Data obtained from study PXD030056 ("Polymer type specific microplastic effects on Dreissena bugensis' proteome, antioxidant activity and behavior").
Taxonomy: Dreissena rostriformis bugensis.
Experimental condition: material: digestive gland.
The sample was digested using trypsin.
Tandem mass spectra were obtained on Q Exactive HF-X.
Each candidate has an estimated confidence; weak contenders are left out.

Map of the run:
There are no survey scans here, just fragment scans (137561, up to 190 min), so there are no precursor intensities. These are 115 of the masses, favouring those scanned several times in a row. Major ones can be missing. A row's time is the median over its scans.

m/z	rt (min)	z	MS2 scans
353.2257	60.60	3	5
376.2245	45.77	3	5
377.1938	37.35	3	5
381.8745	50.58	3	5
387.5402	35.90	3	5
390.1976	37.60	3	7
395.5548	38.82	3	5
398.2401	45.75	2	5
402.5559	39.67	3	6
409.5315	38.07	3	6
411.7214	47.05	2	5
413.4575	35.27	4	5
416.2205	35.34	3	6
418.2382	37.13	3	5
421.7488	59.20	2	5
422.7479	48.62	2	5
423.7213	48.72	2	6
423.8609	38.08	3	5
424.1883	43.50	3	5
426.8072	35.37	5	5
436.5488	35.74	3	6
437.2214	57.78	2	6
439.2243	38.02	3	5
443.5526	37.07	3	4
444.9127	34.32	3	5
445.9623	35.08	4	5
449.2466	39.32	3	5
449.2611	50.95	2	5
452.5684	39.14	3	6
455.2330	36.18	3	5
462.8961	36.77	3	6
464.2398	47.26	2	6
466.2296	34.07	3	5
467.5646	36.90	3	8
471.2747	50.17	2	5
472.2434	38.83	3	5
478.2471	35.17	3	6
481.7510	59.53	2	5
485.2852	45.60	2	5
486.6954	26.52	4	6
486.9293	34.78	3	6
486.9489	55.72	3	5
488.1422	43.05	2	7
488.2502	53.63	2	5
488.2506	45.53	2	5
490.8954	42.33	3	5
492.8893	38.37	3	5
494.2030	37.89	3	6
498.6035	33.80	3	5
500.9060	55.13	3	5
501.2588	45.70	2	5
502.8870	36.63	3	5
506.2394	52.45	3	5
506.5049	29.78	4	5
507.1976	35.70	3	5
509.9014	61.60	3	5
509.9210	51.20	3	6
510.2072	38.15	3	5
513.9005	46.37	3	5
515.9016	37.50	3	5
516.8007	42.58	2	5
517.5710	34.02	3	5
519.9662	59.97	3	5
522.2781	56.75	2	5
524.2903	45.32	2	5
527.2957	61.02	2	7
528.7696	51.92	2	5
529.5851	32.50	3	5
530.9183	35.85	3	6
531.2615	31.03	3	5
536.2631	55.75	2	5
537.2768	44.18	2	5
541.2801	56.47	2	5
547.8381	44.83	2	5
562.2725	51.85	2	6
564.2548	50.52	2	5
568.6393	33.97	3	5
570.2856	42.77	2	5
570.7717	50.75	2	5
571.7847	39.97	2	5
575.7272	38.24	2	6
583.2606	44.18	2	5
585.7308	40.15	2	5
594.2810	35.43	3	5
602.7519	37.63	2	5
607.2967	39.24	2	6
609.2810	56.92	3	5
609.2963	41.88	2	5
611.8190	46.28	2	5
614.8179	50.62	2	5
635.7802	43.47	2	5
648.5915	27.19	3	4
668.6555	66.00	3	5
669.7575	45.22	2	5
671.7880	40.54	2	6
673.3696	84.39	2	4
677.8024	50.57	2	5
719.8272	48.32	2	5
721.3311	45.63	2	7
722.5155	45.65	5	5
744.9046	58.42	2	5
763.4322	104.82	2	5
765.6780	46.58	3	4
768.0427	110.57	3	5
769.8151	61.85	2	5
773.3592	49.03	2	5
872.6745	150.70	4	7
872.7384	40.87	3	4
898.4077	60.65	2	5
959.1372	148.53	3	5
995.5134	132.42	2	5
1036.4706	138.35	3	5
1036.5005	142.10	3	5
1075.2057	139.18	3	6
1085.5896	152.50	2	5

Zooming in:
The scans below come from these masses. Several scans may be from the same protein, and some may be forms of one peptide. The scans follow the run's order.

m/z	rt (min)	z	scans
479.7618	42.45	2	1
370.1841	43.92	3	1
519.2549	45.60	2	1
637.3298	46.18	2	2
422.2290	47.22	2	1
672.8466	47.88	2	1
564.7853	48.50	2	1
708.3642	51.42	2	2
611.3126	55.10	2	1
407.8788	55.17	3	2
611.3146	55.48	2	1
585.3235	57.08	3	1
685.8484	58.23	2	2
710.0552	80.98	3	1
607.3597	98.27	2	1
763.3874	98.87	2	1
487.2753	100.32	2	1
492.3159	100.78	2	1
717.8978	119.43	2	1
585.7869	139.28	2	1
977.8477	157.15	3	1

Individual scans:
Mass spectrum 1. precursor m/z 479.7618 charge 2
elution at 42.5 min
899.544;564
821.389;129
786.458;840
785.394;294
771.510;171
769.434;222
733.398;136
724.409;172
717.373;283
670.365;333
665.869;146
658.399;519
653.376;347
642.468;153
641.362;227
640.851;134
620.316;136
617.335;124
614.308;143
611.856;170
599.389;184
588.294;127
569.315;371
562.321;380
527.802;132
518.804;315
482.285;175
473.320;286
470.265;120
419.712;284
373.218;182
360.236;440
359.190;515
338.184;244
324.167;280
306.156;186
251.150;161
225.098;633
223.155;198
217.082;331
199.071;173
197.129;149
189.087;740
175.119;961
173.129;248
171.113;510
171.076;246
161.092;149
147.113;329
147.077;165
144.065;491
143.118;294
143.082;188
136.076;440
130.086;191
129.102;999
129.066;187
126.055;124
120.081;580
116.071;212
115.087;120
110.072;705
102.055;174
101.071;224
Top hit: VAAPNM(+15.99)ALR [90%]
Assignments: 175.119 is y1+ | 359.190 is y6++ | 171.113 is b2+ | 653.376 is y6-CH4SO+ | 143.118 is a2+ | 717.373 is y6+ | 724.409 is y7-CH4SO+ | 620.316 is y5+
Another precursor seems to contribute: DTVSHIQGQIGKR (3+, m/z 480.26): 217.082 is b2+ | 360.236 is y3+ | 473.320 is y4+ | 658.399 is y6+ | 786.458 is y7+ | 899.544 is y8+

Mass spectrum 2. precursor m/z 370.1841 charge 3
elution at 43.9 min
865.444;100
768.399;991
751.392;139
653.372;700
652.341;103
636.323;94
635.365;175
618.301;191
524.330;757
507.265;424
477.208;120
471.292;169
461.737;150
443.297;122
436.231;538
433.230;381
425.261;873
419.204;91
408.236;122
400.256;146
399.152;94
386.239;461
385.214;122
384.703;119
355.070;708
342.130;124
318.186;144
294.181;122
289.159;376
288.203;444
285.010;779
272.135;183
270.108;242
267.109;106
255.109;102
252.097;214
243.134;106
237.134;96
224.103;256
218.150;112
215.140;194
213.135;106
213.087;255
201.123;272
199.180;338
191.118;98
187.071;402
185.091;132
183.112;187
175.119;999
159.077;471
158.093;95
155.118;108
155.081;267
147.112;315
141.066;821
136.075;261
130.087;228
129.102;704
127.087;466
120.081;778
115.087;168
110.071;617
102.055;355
Top hit: ADGPDEVHLR [99%]
Assignments: 175.119 is y1+ | 768.399 is y6+ | 425.261 is y3+ | 524.330 is y4+ | 653.372 is y5+ | 110.071 is imm(H) | 159.077 is a2+ | 288.203 is y2+ | 187.071 is b2+ | 433.230 is y7++ | 102.055 is imm(E) | 270.108 is internal DGP | 635.365 is y5-H2O+ | 461.737 is y8++ | 318.186 is y5-H2O++ | 342.130 is internal PDE | 408.236 is y3-NH3+ | 384.703 is y6++ | 213.135 is y3++ | 865.444 is y7+ | 158.093 is y1-NH3+ | 399.152 is internal GPDE

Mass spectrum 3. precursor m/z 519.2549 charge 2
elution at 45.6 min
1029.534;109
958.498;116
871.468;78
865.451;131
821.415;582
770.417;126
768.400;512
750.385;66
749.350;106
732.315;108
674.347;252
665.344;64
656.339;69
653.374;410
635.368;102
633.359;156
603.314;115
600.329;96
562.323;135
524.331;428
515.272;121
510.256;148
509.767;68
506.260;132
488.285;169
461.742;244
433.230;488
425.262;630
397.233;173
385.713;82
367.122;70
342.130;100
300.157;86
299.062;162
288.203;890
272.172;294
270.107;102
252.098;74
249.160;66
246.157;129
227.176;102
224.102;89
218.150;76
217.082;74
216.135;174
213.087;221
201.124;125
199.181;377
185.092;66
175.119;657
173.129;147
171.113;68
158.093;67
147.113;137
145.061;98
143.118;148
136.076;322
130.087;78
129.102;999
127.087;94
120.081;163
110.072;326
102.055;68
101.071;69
Compared with scan 2, the neutral mass is about 71.04 Da lighter. The peaks in common include that scan's y2+, y3+, y4+, y5+, y6+, y7+, y7++ and y8++.
Top hit: DGPDEVHLR [99%]
Assignments: 288.203 is y2+ | 175.119 is y1+ | 425.262 is y3+ | 768.400 is y6+ | 433.230 is y7++ | 524.331 is y4+ | 653.374 is y5+ | 110.072 is imm(H) | 461.742 is y8++ | 213.087 is internal PD | 865.451 is y7+ | 635.368 is y5-H2O+ | 270.107 is b3+ | 342.130 is internal PDE | 145.061 is a2+ | 252.098 is b3-H2O+ | 367.122 is b4-H2O+ | 102.055 is imm(E) | 158.093 is y1-NH3+ | 185.092 is internal PD-CO | 750.385 is y6-H2O+

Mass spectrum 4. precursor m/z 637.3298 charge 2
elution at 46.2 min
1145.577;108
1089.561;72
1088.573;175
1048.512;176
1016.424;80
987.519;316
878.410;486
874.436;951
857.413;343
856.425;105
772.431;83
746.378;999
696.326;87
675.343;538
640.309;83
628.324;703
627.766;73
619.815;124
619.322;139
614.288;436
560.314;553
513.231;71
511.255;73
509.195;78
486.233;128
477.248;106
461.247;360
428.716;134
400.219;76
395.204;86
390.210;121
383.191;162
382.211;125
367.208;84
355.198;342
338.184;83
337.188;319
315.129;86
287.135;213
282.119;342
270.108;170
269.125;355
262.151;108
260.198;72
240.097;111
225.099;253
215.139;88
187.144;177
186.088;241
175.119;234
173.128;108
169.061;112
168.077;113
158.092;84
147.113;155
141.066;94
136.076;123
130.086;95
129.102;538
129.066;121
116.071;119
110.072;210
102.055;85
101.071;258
Top hit: QGTIQADVAQSR [99%]
Assignments: 746.378 is y7+ | 874.436 is y8+ | 628.324 is p-H2O++ | 560.314 is y5+ | 675.343 is y6+ | 461.247 is y4+ | 269.125 is b3-H2O+ | 857.413 is y8-NH3+ | 987.519 is y9+ | 101.071 is a1+ | 186.088 is b2+ | 175.119 is y1+ | 287.135 is b3+ | 187.144 is internal TI-CO | 1088.573 is y10+ | 270.108 is b3-NH3+ | 383.191 is b4-NH3+ | 428.716 is y8-H2O++ | 382.211 is b4-H2O+ | 390.210 is y3+ | 168.077 is b2-H2O+ | 169.061 is b2-NH3+ | 262.151 is y2+ | 856.425 is y8-H2O+ | 215.139 is internal TI | 696.326 is b7-H2O+ | 315.129 is internal QAD | 158.092 is a2+ | 400.219 is b4+ | 511.255 is b5-NH3+

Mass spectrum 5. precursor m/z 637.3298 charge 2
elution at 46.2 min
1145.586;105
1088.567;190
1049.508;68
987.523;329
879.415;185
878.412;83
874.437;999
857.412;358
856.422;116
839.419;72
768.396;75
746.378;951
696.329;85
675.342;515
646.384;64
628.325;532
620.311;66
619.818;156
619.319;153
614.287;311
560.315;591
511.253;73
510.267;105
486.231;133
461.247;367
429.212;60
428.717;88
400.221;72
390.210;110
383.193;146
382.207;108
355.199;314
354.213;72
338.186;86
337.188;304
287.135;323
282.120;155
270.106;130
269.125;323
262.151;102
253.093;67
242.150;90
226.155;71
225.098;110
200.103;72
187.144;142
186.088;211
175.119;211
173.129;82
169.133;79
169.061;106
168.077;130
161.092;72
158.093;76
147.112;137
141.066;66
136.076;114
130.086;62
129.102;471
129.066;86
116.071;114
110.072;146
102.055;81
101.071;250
Same precursor as scan 4 and at about the same time. Recurring here: scan 4's y3+, y4+, y5+, y6+, y7+, y8+, y9+ and y10+.
Top hit: QGTIQADVAQSR [99%]
Assignments: 874.437 is y8+ | 746.378 is y7+ | 560.315 is y5+ | 628.325 is p-H2O++ | 675.342 is y6+ | 461.247 is y4+ | 857.412 is y8-NH3+ | 987.523 is y9+ | 287.135 is b3+ | 269.125 is b3-H2O+ | 101.071 is a1+ | 175.119 is y1+ | 186.088 is b2+ | 1088.567 is y10+ | 383.193 is b4-NH3+ | 270.106 is b3-NH3+ | 168.077 is b2-H2O+ | 856.422 is y8-H2O+ | 390.210 is y3+ | 382.207 is b4-H2O+ | 169.061 is b2-NH3+ | 510.267 is b5-H2O+ | 1145.586 is y11+ | 262.151 is y2+ | 242.150 is internal IQ | 428.717 is y8-H2O++ | 696.329 is b7-H2O+ | 158.093 is a2+ | 511.253 is b5-NH3+ | 200.103 is internal QA | 400.221 is b4+ | 429.212 is y8-NH3++

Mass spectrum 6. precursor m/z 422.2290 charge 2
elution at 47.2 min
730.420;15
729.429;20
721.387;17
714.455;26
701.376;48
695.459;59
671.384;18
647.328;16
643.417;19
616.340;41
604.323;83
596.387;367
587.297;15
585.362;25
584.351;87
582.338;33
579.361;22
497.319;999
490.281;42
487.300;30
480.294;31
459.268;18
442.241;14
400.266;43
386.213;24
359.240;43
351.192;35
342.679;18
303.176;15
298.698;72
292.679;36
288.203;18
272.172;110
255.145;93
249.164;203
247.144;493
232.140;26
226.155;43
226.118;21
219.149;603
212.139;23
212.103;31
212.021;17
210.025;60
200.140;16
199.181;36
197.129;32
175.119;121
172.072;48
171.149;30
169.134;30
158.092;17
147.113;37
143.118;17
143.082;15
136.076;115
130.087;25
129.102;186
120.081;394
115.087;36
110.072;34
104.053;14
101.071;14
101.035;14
Top hit: AAPNMALR [90%]
Assignments: 175.119 is y1+ | 604.323 is y5+ | 701.376 is y6+ | 359.240 is y3+ | 490.281 is y4+ | 115.087 is a2+ | 351.192 is y6++ | 212.139 is a3+ | 288.203 is y2+ | 342.679 is y6-NH3++ | 158.092 is y1-NH3+ | 587.297 is y5-NH3+ | 143.082 is b2+ | 104.053 is imm(M)

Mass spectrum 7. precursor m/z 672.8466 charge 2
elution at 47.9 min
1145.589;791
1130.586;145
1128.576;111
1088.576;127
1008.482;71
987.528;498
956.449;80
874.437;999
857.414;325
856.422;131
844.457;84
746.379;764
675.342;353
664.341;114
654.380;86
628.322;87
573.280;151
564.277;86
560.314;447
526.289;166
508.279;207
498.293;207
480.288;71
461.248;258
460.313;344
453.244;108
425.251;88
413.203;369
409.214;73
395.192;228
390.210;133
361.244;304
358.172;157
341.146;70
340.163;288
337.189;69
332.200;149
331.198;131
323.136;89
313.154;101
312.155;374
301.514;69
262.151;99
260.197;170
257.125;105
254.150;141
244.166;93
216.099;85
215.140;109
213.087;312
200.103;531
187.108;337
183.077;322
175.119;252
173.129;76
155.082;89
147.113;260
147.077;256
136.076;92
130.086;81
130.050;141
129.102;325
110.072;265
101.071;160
Against scan 4, this peptide measures about 71.03 Da heavier. Recurring here: that scan's y3+, y4+, y5+, y6+, y7+, y8+, y9+ and y10+. Shifted by that mass: scan 4's b2+ to 257.125 (b3+ here), b3+ to 358.172 (b4+ here).
Top hit: AQGTIQADVAQSR [99%]
Assignments: 874.437 is y8+ | 1145.589 is y11+ | 746.379 is y7+ | 200.103 is b2+ | 987.528 is y9+ | 560.314 is y5+ | 675.342 is y6+ | 857.414 is y8-NH3+ | 183.077 is b2-NH3+ | 340.163 is b4-H2O+ | 461.248 is y4+ | 175.119 is y1+ | 101.071 is imm(Q) | 358.172 is b4+ | 390.210 is y3+ | 856.422 is y8-H2O+ | 1088.576 is y10+ | 664.341 is p-NH3++ | 1128.576 is y11-NH3+ | 215.140 is internal TI | 453.244 is b5-H2O+ | 257.125 is b3+ | 262.151 is y2+ | 628.322 is y12-H2O++ | 216.099 is internal QS | 341.146 is b4-NH3+

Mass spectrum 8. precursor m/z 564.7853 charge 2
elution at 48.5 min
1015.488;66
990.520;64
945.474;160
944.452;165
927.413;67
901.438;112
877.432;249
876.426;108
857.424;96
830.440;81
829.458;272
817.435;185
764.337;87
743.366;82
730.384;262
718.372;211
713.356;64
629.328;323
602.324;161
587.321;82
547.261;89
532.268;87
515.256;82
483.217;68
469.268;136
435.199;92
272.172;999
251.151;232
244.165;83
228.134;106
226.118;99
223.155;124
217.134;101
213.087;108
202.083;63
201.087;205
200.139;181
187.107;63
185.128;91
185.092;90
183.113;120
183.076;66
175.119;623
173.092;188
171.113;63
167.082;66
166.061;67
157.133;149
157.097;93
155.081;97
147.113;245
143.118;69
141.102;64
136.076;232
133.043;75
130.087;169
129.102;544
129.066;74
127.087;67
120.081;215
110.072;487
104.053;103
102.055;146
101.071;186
Top hit: LASNNPIEDR [98%]
Assignments: 175.119 is y1+ | 629.328 is y5+ | 944.452 is y8+ | 157.133 is a2+ | 102.055 is imm(E) | 857.424 is y7+ | 185.128 is b2+ | 532.268 is y4+ | 244.165 is a3+ | 515.256 is y4-NH3+ | 743.366 is y6+ | 483.217 is b5-NH3+ | 927.413 is y8-NH3+ | 1015.488 is y9+

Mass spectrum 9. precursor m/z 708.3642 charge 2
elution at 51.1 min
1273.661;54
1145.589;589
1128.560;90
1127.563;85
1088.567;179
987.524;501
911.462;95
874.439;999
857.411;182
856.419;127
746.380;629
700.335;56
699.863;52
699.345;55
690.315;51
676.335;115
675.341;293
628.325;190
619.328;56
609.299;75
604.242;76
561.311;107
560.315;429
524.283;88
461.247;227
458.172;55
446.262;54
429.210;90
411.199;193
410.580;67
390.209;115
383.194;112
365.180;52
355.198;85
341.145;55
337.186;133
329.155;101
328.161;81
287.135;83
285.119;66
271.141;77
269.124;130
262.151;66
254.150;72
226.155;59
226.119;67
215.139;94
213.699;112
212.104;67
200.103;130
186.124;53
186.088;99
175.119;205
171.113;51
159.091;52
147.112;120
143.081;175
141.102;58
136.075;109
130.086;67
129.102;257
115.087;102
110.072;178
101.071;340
Relative to scan 7, this peptide measures about 71.04 Da heavier. Recurring here: scan 7's y4+, y5+, y6+, y7+, y8+, y9+, y10+ and y11+. Shifted by that mass: scan 7's b2+ to 271.141 (b3+ here), b3+ to 328.161 (b4+ here), b4+ to 429.210 (b5+ here).
Top hit: AAQGTIQADVAQSR [99%]
Assignments: 874.439 is y8+ | 746.380 is y7+ | 1145.589 is y11+ | 987.524 is y9+ | 560.315 is y5+ | 101.071 is imm(Q) | 675.341 is y6+ | 461.247 is y4+ | 175.119 is y1+ | 411.199 is b5-H2O+ | 628.325 is y12-H2O++ | 857.411 is y8-NH3+ | 1088.567 is y10+ | 143.081 is b2+ | 269.124 is internal QGT-H2O | 200.103 is internal AQ | 856.419 is b9+ | 390.209 is y3+ | 115.087 is a2+ | 186.088 is internal QG | 215.139 is internal TI | 1128.560 is y11-NH3+ | 429.210 is b5+ | 524.283 is b6-H2O+ | 287.135 is internal QGT | 328.161 is b4+ | 271.141 is b3+ | 262.151 is y2+ | 1273.661 is y12+ | 365.180 is y7-NH3++ | 171.113 is internal VA

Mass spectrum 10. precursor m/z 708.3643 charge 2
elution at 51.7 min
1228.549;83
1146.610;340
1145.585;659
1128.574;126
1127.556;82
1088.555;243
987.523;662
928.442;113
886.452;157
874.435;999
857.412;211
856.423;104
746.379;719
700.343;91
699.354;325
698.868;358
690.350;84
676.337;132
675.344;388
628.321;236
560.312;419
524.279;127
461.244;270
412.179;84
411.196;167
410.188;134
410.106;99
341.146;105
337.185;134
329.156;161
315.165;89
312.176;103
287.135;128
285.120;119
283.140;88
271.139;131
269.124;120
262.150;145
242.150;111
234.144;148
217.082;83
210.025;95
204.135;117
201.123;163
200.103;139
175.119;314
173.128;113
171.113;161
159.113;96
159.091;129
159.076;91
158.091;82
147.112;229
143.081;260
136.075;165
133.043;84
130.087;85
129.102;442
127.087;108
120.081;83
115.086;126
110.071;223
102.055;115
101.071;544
Same precursor as scan 9. The peaks in common include scan 9's y4+, y5+, y6+, y7+, y8+, y9+, y10+ and y11+.
Top hit: AAQGTIQADVAQSR [99%]
Assignments: 874.435 is y8+ | 746.379 is y7+ | 987.523 is y9+ | 1145.585 is y11+ | 101.071 is imm(Q) | 560.312 is y5+ | 675.344 is y6+ | 699.354 is p-H2O++ | 175.119 is y1+ | 461.244 is y4+ | 143.081 is b2+ | 1088.555 is y10+ | 628.321 is y12-H2O++ | 857.412 is y8-NH3+ | 411.196 is b5-H2O+ | 171.113 is internal VA | 262.150 is y2+ | 200.103 is internal AQ | 271.139 is b3+ | 287.135 is internal QGT | 524.279 is b6-H2O+ | 1128.574 is y11-NH3+ | 115.086 is a2+ | 269.124 is internal QGT-H2O | 242.150 is internal IQ | 856.423 is b9+ | 159.076 is internal GT | 412.179 is b5-NH3+ | 158.091 is y1-NH3+

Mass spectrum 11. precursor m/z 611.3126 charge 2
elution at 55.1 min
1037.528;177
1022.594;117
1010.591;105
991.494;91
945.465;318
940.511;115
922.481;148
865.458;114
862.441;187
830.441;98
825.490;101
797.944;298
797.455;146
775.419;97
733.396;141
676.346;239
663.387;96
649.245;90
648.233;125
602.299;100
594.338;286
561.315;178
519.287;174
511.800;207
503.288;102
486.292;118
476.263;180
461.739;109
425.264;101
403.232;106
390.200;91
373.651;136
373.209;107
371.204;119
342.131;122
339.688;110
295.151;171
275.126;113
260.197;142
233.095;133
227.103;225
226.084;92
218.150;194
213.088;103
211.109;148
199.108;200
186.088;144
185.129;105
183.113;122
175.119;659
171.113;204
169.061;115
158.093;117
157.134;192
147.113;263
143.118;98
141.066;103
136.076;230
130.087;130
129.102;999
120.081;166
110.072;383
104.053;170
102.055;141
Compared with scan 2, this peptide measures about 113.08 Da heavier. Shared peaks include scan 2's y1+, y3+, y7+ and y8++.
Top hit: LADGPDEVHLR [99%]
Assignments: 175.119 is y1+ | 110.072 is imm(H) | 157.134 is a2+ | 922.481 is y8+ | 102.055 is imm(E) | 158.093 is y1-NH3+ | 865.458 is y7+ | 461.739 is y8++ | 185.129 is b2+ | 425.264 is y3+ | 602.299 is p-H2O++

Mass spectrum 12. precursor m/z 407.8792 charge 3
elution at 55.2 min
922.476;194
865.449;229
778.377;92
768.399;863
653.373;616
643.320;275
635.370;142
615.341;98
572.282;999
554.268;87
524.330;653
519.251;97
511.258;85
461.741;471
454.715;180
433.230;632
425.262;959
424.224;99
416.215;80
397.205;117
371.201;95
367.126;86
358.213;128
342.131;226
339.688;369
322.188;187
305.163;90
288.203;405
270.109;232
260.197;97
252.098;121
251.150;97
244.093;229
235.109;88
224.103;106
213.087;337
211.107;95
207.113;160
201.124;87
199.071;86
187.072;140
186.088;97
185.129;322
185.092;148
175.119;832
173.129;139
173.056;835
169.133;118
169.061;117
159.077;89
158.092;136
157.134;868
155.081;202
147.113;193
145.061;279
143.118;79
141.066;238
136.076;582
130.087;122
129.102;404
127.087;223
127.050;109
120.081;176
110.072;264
Same neutral mass as scan 11, at another charge and at about the same time. Recurring here: that scan's b2+, y1+, y3+, y7+, y8+ and y8++.
Top hit: LADGPDEVHLR [99%]
Assignments: 425.262 is y3+ | 157.134 is a2+ | 768.399 is y6+ | 173.056 is internal DG | 175.119 is y1+ | 524.330 is y4+ | 433.230 is y7++ | 653.373 is y5+ | 461.741 is y8++ | 288.203 is y2+ | 213.087 is internal PD | 185.129 is b2+ | 145.061 is internal DG-CO | 110.072 is imm(H) | 270.109 is internal DGP | 244.093 is internal ADG | 865.449 is y7+ | 342.131 is internal PDE | 127.087 is internal GP-CO | 155.081 is internal GP | 922.476 is y8+ | 185.092 is internal PD-CO | 187.072 is internal AD | 158.092 is y1-NH3+ | 424.224 is y7-H2O++ | 519.251 is y9++ | 251.150 is internal HL | 159.077 is internal AD-CO

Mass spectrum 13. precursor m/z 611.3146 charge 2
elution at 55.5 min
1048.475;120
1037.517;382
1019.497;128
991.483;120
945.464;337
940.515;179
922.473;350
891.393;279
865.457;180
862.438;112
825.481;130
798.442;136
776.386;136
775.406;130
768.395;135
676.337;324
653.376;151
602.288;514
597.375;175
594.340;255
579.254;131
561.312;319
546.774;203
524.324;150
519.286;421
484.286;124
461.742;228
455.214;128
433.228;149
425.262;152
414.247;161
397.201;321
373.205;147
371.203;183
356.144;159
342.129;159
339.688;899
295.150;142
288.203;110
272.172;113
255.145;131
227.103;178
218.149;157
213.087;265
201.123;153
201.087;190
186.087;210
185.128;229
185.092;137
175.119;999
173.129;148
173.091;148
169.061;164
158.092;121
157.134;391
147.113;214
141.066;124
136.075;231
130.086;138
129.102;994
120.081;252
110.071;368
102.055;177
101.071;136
The same neutral mass as scan 12, in a different charge state and at about the same time. Recurring here: that scan's y3+, y4+, y5+, y6+, y7+, y7++, y8+ and y8++.
Top hit: LADGPDEVHLR [99%]
Assignments: 175.119 is y1+ | 157.134 is a2+ | 1037.517 is y9+ | 110.071 is imm(H) | 922.473 is y8+ | 185.128 is b2+ | 461.742 is y8++ | 865.457 is y7+ | 102.055 is imm(E) | 342.129 is internal PDE | 425.262 is y3+ | 653.376 is y5+ | 524.324 is y4+ | 433.228 is y7++ | 768.395 is y6+ | 1019.497 is y9-H2O+ | 158.092 is y1-NH3+ | 288.203 is y2+

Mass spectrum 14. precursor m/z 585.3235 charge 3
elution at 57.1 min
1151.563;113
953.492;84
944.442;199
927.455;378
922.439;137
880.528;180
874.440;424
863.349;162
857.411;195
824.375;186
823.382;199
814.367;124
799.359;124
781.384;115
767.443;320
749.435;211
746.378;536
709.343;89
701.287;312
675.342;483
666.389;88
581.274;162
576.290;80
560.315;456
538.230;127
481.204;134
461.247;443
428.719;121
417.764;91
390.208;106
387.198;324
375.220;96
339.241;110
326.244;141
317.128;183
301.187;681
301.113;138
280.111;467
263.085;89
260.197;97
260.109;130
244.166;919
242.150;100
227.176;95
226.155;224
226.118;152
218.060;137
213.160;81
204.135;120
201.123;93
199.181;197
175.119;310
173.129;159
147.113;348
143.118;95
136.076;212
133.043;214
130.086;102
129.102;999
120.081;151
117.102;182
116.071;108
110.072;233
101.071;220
Compared with scan 10, the neutral mass is about 338.23 Da heavier. The peaks in common include scan 10's y1+, y4+, y5+, y6+, y7+ and y8+.
Top hit: KPLAAQGTIQADVAQSR [99%]
Assignments: 746.378 is y7+ | 675.342 is y6+ | 560.315 is y5+ | 461.247 is y4+ | 874.440 is y8+ | 767.443 is b8+ | 175.119 is y1+ | 226.155 is b2+ | 101.071 is imm(Q) | 749.435 is b8-H2O+ | 857.411 is y8-NH3+ | 880.528 is b9+ | 428.719 is y8-H2O++ | 339.241 is b3+ | 390.208 is y3+ | 375.220 is b8-H2O++ | 666.389 is b7+

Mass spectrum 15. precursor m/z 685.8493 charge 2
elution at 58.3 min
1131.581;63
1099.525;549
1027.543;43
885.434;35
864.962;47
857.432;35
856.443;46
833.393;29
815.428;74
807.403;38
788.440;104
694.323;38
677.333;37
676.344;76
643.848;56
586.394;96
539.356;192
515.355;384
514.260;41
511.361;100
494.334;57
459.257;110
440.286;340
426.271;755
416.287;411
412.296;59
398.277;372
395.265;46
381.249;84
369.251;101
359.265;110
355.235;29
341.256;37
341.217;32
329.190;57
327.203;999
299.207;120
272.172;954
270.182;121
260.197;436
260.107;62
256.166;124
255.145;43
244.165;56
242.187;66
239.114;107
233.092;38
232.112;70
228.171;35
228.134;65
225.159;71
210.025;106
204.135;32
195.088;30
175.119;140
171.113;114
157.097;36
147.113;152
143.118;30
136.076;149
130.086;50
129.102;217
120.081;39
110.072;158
Top hit: HTGPGILSMANSGK isolated at M+1 [45%]
Assignments: 129.102 is y1-H2O+ | 110.072 is imm(H) | 147.113 is y1+ | 239.114 is b2+ | 676.344 is p-H2O++ | 1131.581 is y12+ | 130.086 is y1-NH3+ | 807.403 is y8+ | 694.323 is y7+ | 204.135 is y2+

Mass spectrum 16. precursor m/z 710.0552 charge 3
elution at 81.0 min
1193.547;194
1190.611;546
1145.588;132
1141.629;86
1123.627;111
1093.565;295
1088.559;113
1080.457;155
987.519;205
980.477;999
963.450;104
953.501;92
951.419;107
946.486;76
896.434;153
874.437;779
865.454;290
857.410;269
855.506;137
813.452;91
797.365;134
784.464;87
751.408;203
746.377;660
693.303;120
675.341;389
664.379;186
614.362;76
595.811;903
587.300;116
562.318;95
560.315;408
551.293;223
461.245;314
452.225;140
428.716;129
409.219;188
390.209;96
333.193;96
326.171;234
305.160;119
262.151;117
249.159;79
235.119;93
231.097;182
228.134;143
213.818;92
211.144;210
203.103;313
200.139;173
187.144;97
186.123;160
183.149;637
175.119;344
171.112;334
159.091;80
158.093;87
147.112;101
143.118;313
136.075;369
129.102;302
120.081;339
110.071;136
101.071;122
Relative to scan 14, the neutral mass is about 374.20 Da heavier. The peaks in common include that scan's y1+, y3+, y4+, y5+, y6+, y7+ and y8+. Shifted by that mass: that scan's b8+ to 1141.629 (b12+ here).
Top hit: VAFGKPLAAQGTIQADVAQSR [99%]
Assignments: 874.437 is y8+ | 746.377 is y7+ | 560.315 is y5+ | 675.341 is y6+ | 175.119 is y1+ | 120.081 is imm(F) | 171.112 is b2+ | 461.245 is y4+ | 143.118 is a2+ | 857.410 is y8-NH3+ | 987.519 is y9+ | 855.506 is b9+ | 1145.588 is y11+ | 428.716 is y8-H2O++ | 101.071 is imm(Q) | 262.151 is y2+ | 1088.559 is y10+ | 1123.627 is b12-H2O+ | 390.209 is y3+ | 333.193 is internal FGK | 562.318 is b12-H2O++ | 158.093 is y1-NH3+ | 784.464 is b8+ | 1141.629 is b12+

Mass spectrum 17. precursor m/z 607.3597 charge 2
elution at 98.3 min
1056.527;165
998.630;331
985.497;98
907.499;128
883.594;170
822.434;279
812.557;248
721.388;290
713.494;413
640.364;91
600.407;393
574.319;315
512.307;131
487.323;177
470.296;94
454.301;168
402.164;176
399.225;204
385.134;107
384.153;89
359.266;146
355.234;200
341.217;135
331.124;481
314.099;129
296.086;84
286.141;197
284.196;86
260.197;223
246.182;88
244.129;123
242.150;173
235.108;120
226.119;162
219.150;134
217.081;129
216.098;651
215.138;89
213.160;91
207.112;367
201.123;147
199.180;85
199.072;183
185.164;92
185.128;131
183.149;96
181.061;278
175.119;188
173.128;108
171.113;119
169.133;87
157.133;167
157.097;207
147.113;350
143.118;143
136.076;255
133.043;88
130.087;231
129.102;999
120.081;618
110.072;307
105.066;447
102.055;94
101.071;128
Top hit: SQDAVIIQVLK [99%]
Assignments: 129.102 is y1-H2O+ | 216.098 is b2+ | 331.124 is b3+ | 713.494 is y6+ | 600.407 is y5+ | 147.113 is y1+ | 998.630 is y9+ | 812.557 is y7+ | 130.087 is y1-NH3+ | 260.197 is y2+ | 399.225 is internal DAVI | 355.234 is internal IIQ | 286.141 is internal DAV | 199.072 is b2-NH3+ | 487.323 is y4+ | 402.164 is b4+ | 883.594 is y8+ | 454.301 is internal VIIQ | 359.266 is y3+ | 341.217 is internal IQV | 314.099 is b3-NH3+ | 101.071 is imm(Q) | 385.134 is b4-NH3+ | 470.296 is y4-NH3+ | 384.153 is b4-H2O+ | 284.196 is internal AVI

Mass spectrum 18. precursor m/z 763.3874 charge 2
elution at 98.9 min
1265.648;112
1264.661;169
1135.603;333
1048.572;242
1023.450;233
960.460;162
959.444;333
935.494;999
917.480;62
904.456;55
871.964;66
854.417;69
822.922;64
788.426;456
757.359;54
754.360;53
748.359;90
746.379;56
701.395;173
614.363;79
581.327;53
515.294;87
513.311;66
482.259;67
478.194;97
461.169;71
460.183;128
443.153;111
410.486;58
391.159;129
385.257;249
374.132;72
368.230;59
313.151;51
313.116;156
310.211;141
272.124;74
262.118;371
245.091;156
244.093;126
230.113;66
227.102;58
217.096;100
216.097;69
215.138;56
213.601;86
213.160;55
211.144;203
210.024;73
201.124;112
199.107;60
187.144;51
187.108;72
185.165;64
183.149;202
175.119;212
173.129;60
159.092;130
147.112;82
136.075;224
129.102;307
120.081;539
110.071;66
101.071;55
Top hit: unidentified

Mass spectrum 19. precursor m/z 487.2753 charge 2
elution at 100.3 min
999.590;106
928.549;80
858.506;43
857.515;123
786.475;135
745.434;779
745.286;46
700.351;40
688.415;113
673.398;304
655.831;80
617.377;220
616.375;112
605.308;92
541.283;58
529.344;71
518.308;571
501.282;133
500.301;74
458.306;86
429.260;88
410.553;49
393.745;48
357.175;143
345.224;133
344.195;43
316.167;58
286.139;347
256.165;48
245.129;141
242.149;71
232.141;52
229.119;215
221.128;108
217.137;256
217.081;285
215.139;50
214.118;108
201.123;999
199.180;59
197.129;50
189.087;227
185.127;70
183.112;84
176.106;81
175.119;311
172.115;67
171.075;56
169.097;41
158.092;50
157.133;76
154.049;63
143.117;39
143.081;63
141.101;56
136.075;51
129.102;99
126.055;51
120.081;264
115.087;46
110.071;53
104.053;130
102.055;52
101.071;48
Top hit: DLGAVPFVR [99%]
Assignments: 201.123 is a2+ | 745.434 is y7+ | 518.308 is y4+ | 286.139 is b3+ | 175.119 is y1+ | 120.081 is imm(F) | 617.377 is y5+ | 229.119 is b2+ | 357.175 is b4+ | 245.129 is internal PF | 501.282 is y4-NH3+ | 688.415 is y6+ | 500.301 is y4-H2O+ | 242.149 is internal LGA | 197.129 is internal VP | 158.092 is y1-NH3+ | 344.195 is internal VPF

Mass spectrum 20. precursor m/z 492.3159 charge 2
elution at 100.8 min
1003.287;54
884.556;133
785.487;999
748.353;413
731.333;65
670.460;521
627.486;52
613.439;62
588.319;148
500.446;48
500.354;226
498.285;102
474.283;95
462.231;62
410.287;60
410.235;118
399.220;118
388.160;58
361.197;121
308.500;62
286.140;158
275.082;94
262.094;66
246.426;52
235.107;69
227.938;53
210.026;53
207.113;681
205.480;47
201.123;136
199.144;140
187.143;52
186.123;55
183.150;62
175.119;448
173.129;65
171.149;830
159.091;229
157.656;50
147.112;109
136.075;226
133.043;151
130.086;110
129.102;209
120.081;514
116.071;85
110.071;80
Top hit: VVDGLLVLR [99%]
Assignments: 785.487 is y7+ | 171.149 is a2+ | 670.460 is y6+ | 175.119 is y1+ | 500.354 is y4+ | 286.140 is internal DGL | 199.144 is b2+ | 884.556 is y8+ | 613.439 is y5+

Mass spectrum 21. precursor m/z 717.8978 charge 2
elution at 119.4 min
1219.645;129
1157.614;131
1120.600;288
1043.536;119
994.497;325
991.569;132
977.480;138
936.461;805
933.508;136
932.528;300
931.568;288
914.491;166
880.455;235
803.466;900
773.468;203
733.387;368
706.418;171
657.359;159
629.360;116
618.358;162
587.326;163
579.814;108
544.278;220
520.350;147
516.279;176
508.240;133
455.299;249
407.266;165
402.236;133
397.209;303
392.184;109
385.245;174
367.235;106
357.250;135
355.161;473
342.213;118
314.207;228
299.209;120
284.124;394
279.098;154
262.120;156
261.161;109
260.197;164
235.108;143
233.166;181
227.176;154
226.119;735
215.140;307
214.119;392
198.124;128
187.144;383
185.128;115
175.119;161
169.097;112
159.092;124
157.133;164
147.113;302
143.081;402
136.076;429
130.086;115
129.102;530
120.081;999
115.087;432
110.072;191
Top hit: TIVALPYMELQR isolated at M+1 [60%]
Assignments: 936.461 is y7+ | 136.076 is imm(Y) | 187.144 is a2+ | 215.140 is b2+ | 314.207 is b3+ | 385.245 is b4+ | 175.119 is y1+ | 357.250 is a4+ | 1219.645 is y10+ | 367.235 is b4-H2O+

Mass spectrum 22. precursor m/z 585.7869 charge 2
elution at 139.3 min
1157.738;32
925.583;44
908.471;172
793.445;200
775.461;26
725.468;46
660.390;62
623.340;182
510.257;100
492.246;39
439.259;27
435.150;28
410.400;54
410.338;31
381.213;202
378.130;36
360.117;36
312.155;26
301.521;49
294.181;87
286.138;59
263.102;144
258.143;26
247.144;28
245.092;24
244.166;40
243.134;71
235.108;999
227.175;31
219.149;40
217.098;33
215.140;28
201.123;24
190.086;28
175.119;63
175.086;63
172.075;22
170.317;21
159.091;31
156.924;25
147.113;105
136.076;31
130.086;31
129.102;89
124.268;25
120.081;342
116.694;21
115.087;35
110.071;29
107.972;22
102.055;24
Top hit: DFDGILESFK [99%]
Assignments: 235.108 is a2+ | 120.081 is imm(F) | 381.213 is y3+ | 793.445 is y7+ | 623.340 is y5+ | 908.471 is y8+ | 263.102 is b2+ | 147.113 is y1+ | 510.257 is y4+ | 129.102 is y1-H2O+ | 294.181 is y2+ | 243.134 is internal LE | 286.138 is internal DGI | 492.246 is y4-H2O+ | 360.117 is b3-H2O+ | 378.130 is b3+ | 130.086 is y1-NH3+ | 227.175 is internal IL | 215.140 is internal LE-CO | 435.150 is b4+ | 102.055 is imm(E) | 245.092 is b2-H2O+

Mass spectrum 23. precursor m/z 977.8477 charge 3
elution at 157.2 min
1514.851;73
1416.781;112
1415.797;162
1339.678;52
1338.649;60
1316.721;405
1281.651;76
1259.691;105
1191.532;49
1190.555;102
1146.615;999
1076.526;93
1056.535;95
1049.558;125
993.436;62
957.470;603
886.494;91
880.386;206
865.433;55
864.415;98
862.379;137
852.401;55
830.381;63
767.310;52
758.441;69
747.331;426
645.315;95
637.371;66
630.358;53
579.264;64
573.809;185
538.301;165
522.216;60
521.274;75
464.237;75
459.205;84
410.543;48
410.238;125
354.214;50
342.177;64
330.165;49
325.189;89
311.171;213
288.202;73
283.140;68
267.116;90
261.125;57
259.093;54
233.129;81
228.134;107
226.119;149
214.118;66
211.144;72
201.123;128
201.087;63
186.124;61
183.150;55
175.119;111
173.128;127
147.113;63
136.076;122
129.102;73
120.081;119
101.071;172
Top hit: YMQGTEGLPVNVQVVGLPYQEELVLR [99%]
Assignments: 1146.615 is y9+ | 1316.721 is y11+ | 311.171 is internal PVN | 880.386 is b8+ | 573.809 is y9++ | 101.071 is imm(Q) | 538.301 is internal PVNVQ | 1415.797 is y12+ | 862.379 is b8-H2O+ | 1049.558 is y8+ | 410.238 is internal PVNV | 136.076 is imm(Y) | 175.119 is y1+ | 228.134 is internal VQ | 1259.691 is y10+ | 1190.555 is b11+ | 1076.526 is b10+ | 886.494 is y7+ | 267.116 is a2+ | 233.129 is internal PY-CO | 1514.851 is y13+ | 288.202 is y2+ | 211.144 is internal LP | 758.441 is y6+ | 214.118 is internal VN | 637.371 is internal PVNVQV | 342.177 is internal NVQ | 186.124 is internal VN-CO | 261.125 is internal PY | 183.150 is internal LP-CO | 259.093 is internal EE | 630.358 is y10++ | 767.310 is b7+

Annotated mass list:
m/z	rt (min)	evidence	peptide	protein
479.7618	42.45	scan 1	VAAPNM(+15.99)ALR	Acyl-CoA dehydrogenase (A0A9D4DPW6)
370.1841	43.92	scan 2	ADGPDEVHLR	Acyl-CoA dehydrogenase (A0A9D4DPW6)
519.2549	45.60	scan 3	DGPDEVHLR	Acyl-CoA dehydrogenase (A0A9D4DPW6)
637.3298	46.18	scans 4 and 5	QGTIQADVAQSR	Acyl-CoA dehydrogenase (A0A9D4DPW6)
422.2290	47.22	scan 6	AAPNMALR	Acyl-CoA dehydrogenase (A0A9D4DPW6)
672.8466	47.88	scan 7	AQGTIQADVAQSR	Acyl-CoA dehydrogenase (A0A9D4DPW6)
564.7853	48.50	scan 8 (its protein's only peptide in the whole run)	LASNNPIEDR	PPM-type phosphatase domain-containing protein (A0A9D3Z0T7) (rests on one peptide)
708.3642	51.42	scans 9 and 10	AAQGTIQADVAQSR	Acyl-CoA dehydrogenase (A0A9D4DPW6)
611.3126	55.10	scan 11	LADGPDEVHLR	Acyl-CoA dehydrogenase (A0A9D4DPW6)
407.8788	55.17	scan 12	LADGPDEVHLR	Acyl-CoA dehydrogenase (A0A9D4DPW6)
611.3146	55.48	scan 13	LADGPDEVHLR	Acyl-CoA dehydrogenase (A0A9D4DPW6)
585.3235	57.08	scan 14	KPLAAQGTIQADVAQSR	Acyl-CoA dehydrogenase (A0A9D4DPW6)
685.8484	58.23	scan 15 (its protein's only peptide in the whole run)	HTGPGILSMANSGK isolated at M+1 (only a guess)	Peptidyl-prolyl cis-trans isomerase (A0A9D4MFF9), if the peptide is right (rests on one peptide)
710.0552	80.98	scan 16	VAFGKPLAAQGTIQADVAQSR	Acyl-CoA dehydrogenase (A0A9D4DPW6)
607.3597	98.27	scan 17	SQDAVIIQVLK	fatty acid amide hydrolase (A0A9D4DD30)
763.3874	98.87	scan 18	unlabelled	-
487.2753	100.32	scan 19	DLGAVPFVR	fatty acid amide hydrolase (A0A9D4DD30)
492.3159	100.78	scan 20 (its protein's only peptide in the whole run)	VVDGLLVLR	Peptidyl-prolyl cis-trans isomerase (A0A9D4MFF9) (rests on one peptide)
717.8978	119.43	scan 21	TIVALPYMELQR isolated at M+1 (uncertain)	-
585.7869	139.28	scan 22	DFDGILESFK	fatty acid amide hydrolase (A0A9D4DD30)
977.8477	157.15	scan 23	YMQGTEGLPVNVQVVGLPYQEELVLR	fatty acid amide hydrolase (A0A9D4DD30)

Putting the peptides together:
- Scans 1, 2, 3, 4, 5, 6, 7, 9, 10, 11, 12, 13, 14 and 16: 10 peptides of Acyl-CoA dehydrogenase (DPMN_187919, A0A9D4DPW6, Dreissena polymorpha). These scans cover residues 299-319, 353-361 and 393-403 of its 416 residues.
- Scans 17, 19, 22 and 23: 4 peptides of fatty acid amide hydrolase (DPMN_181040, A0A9D4DD30, Dreissena polymorpha). These scans cover residues 201-220, 322-331 and 576-601 of its 616 residues.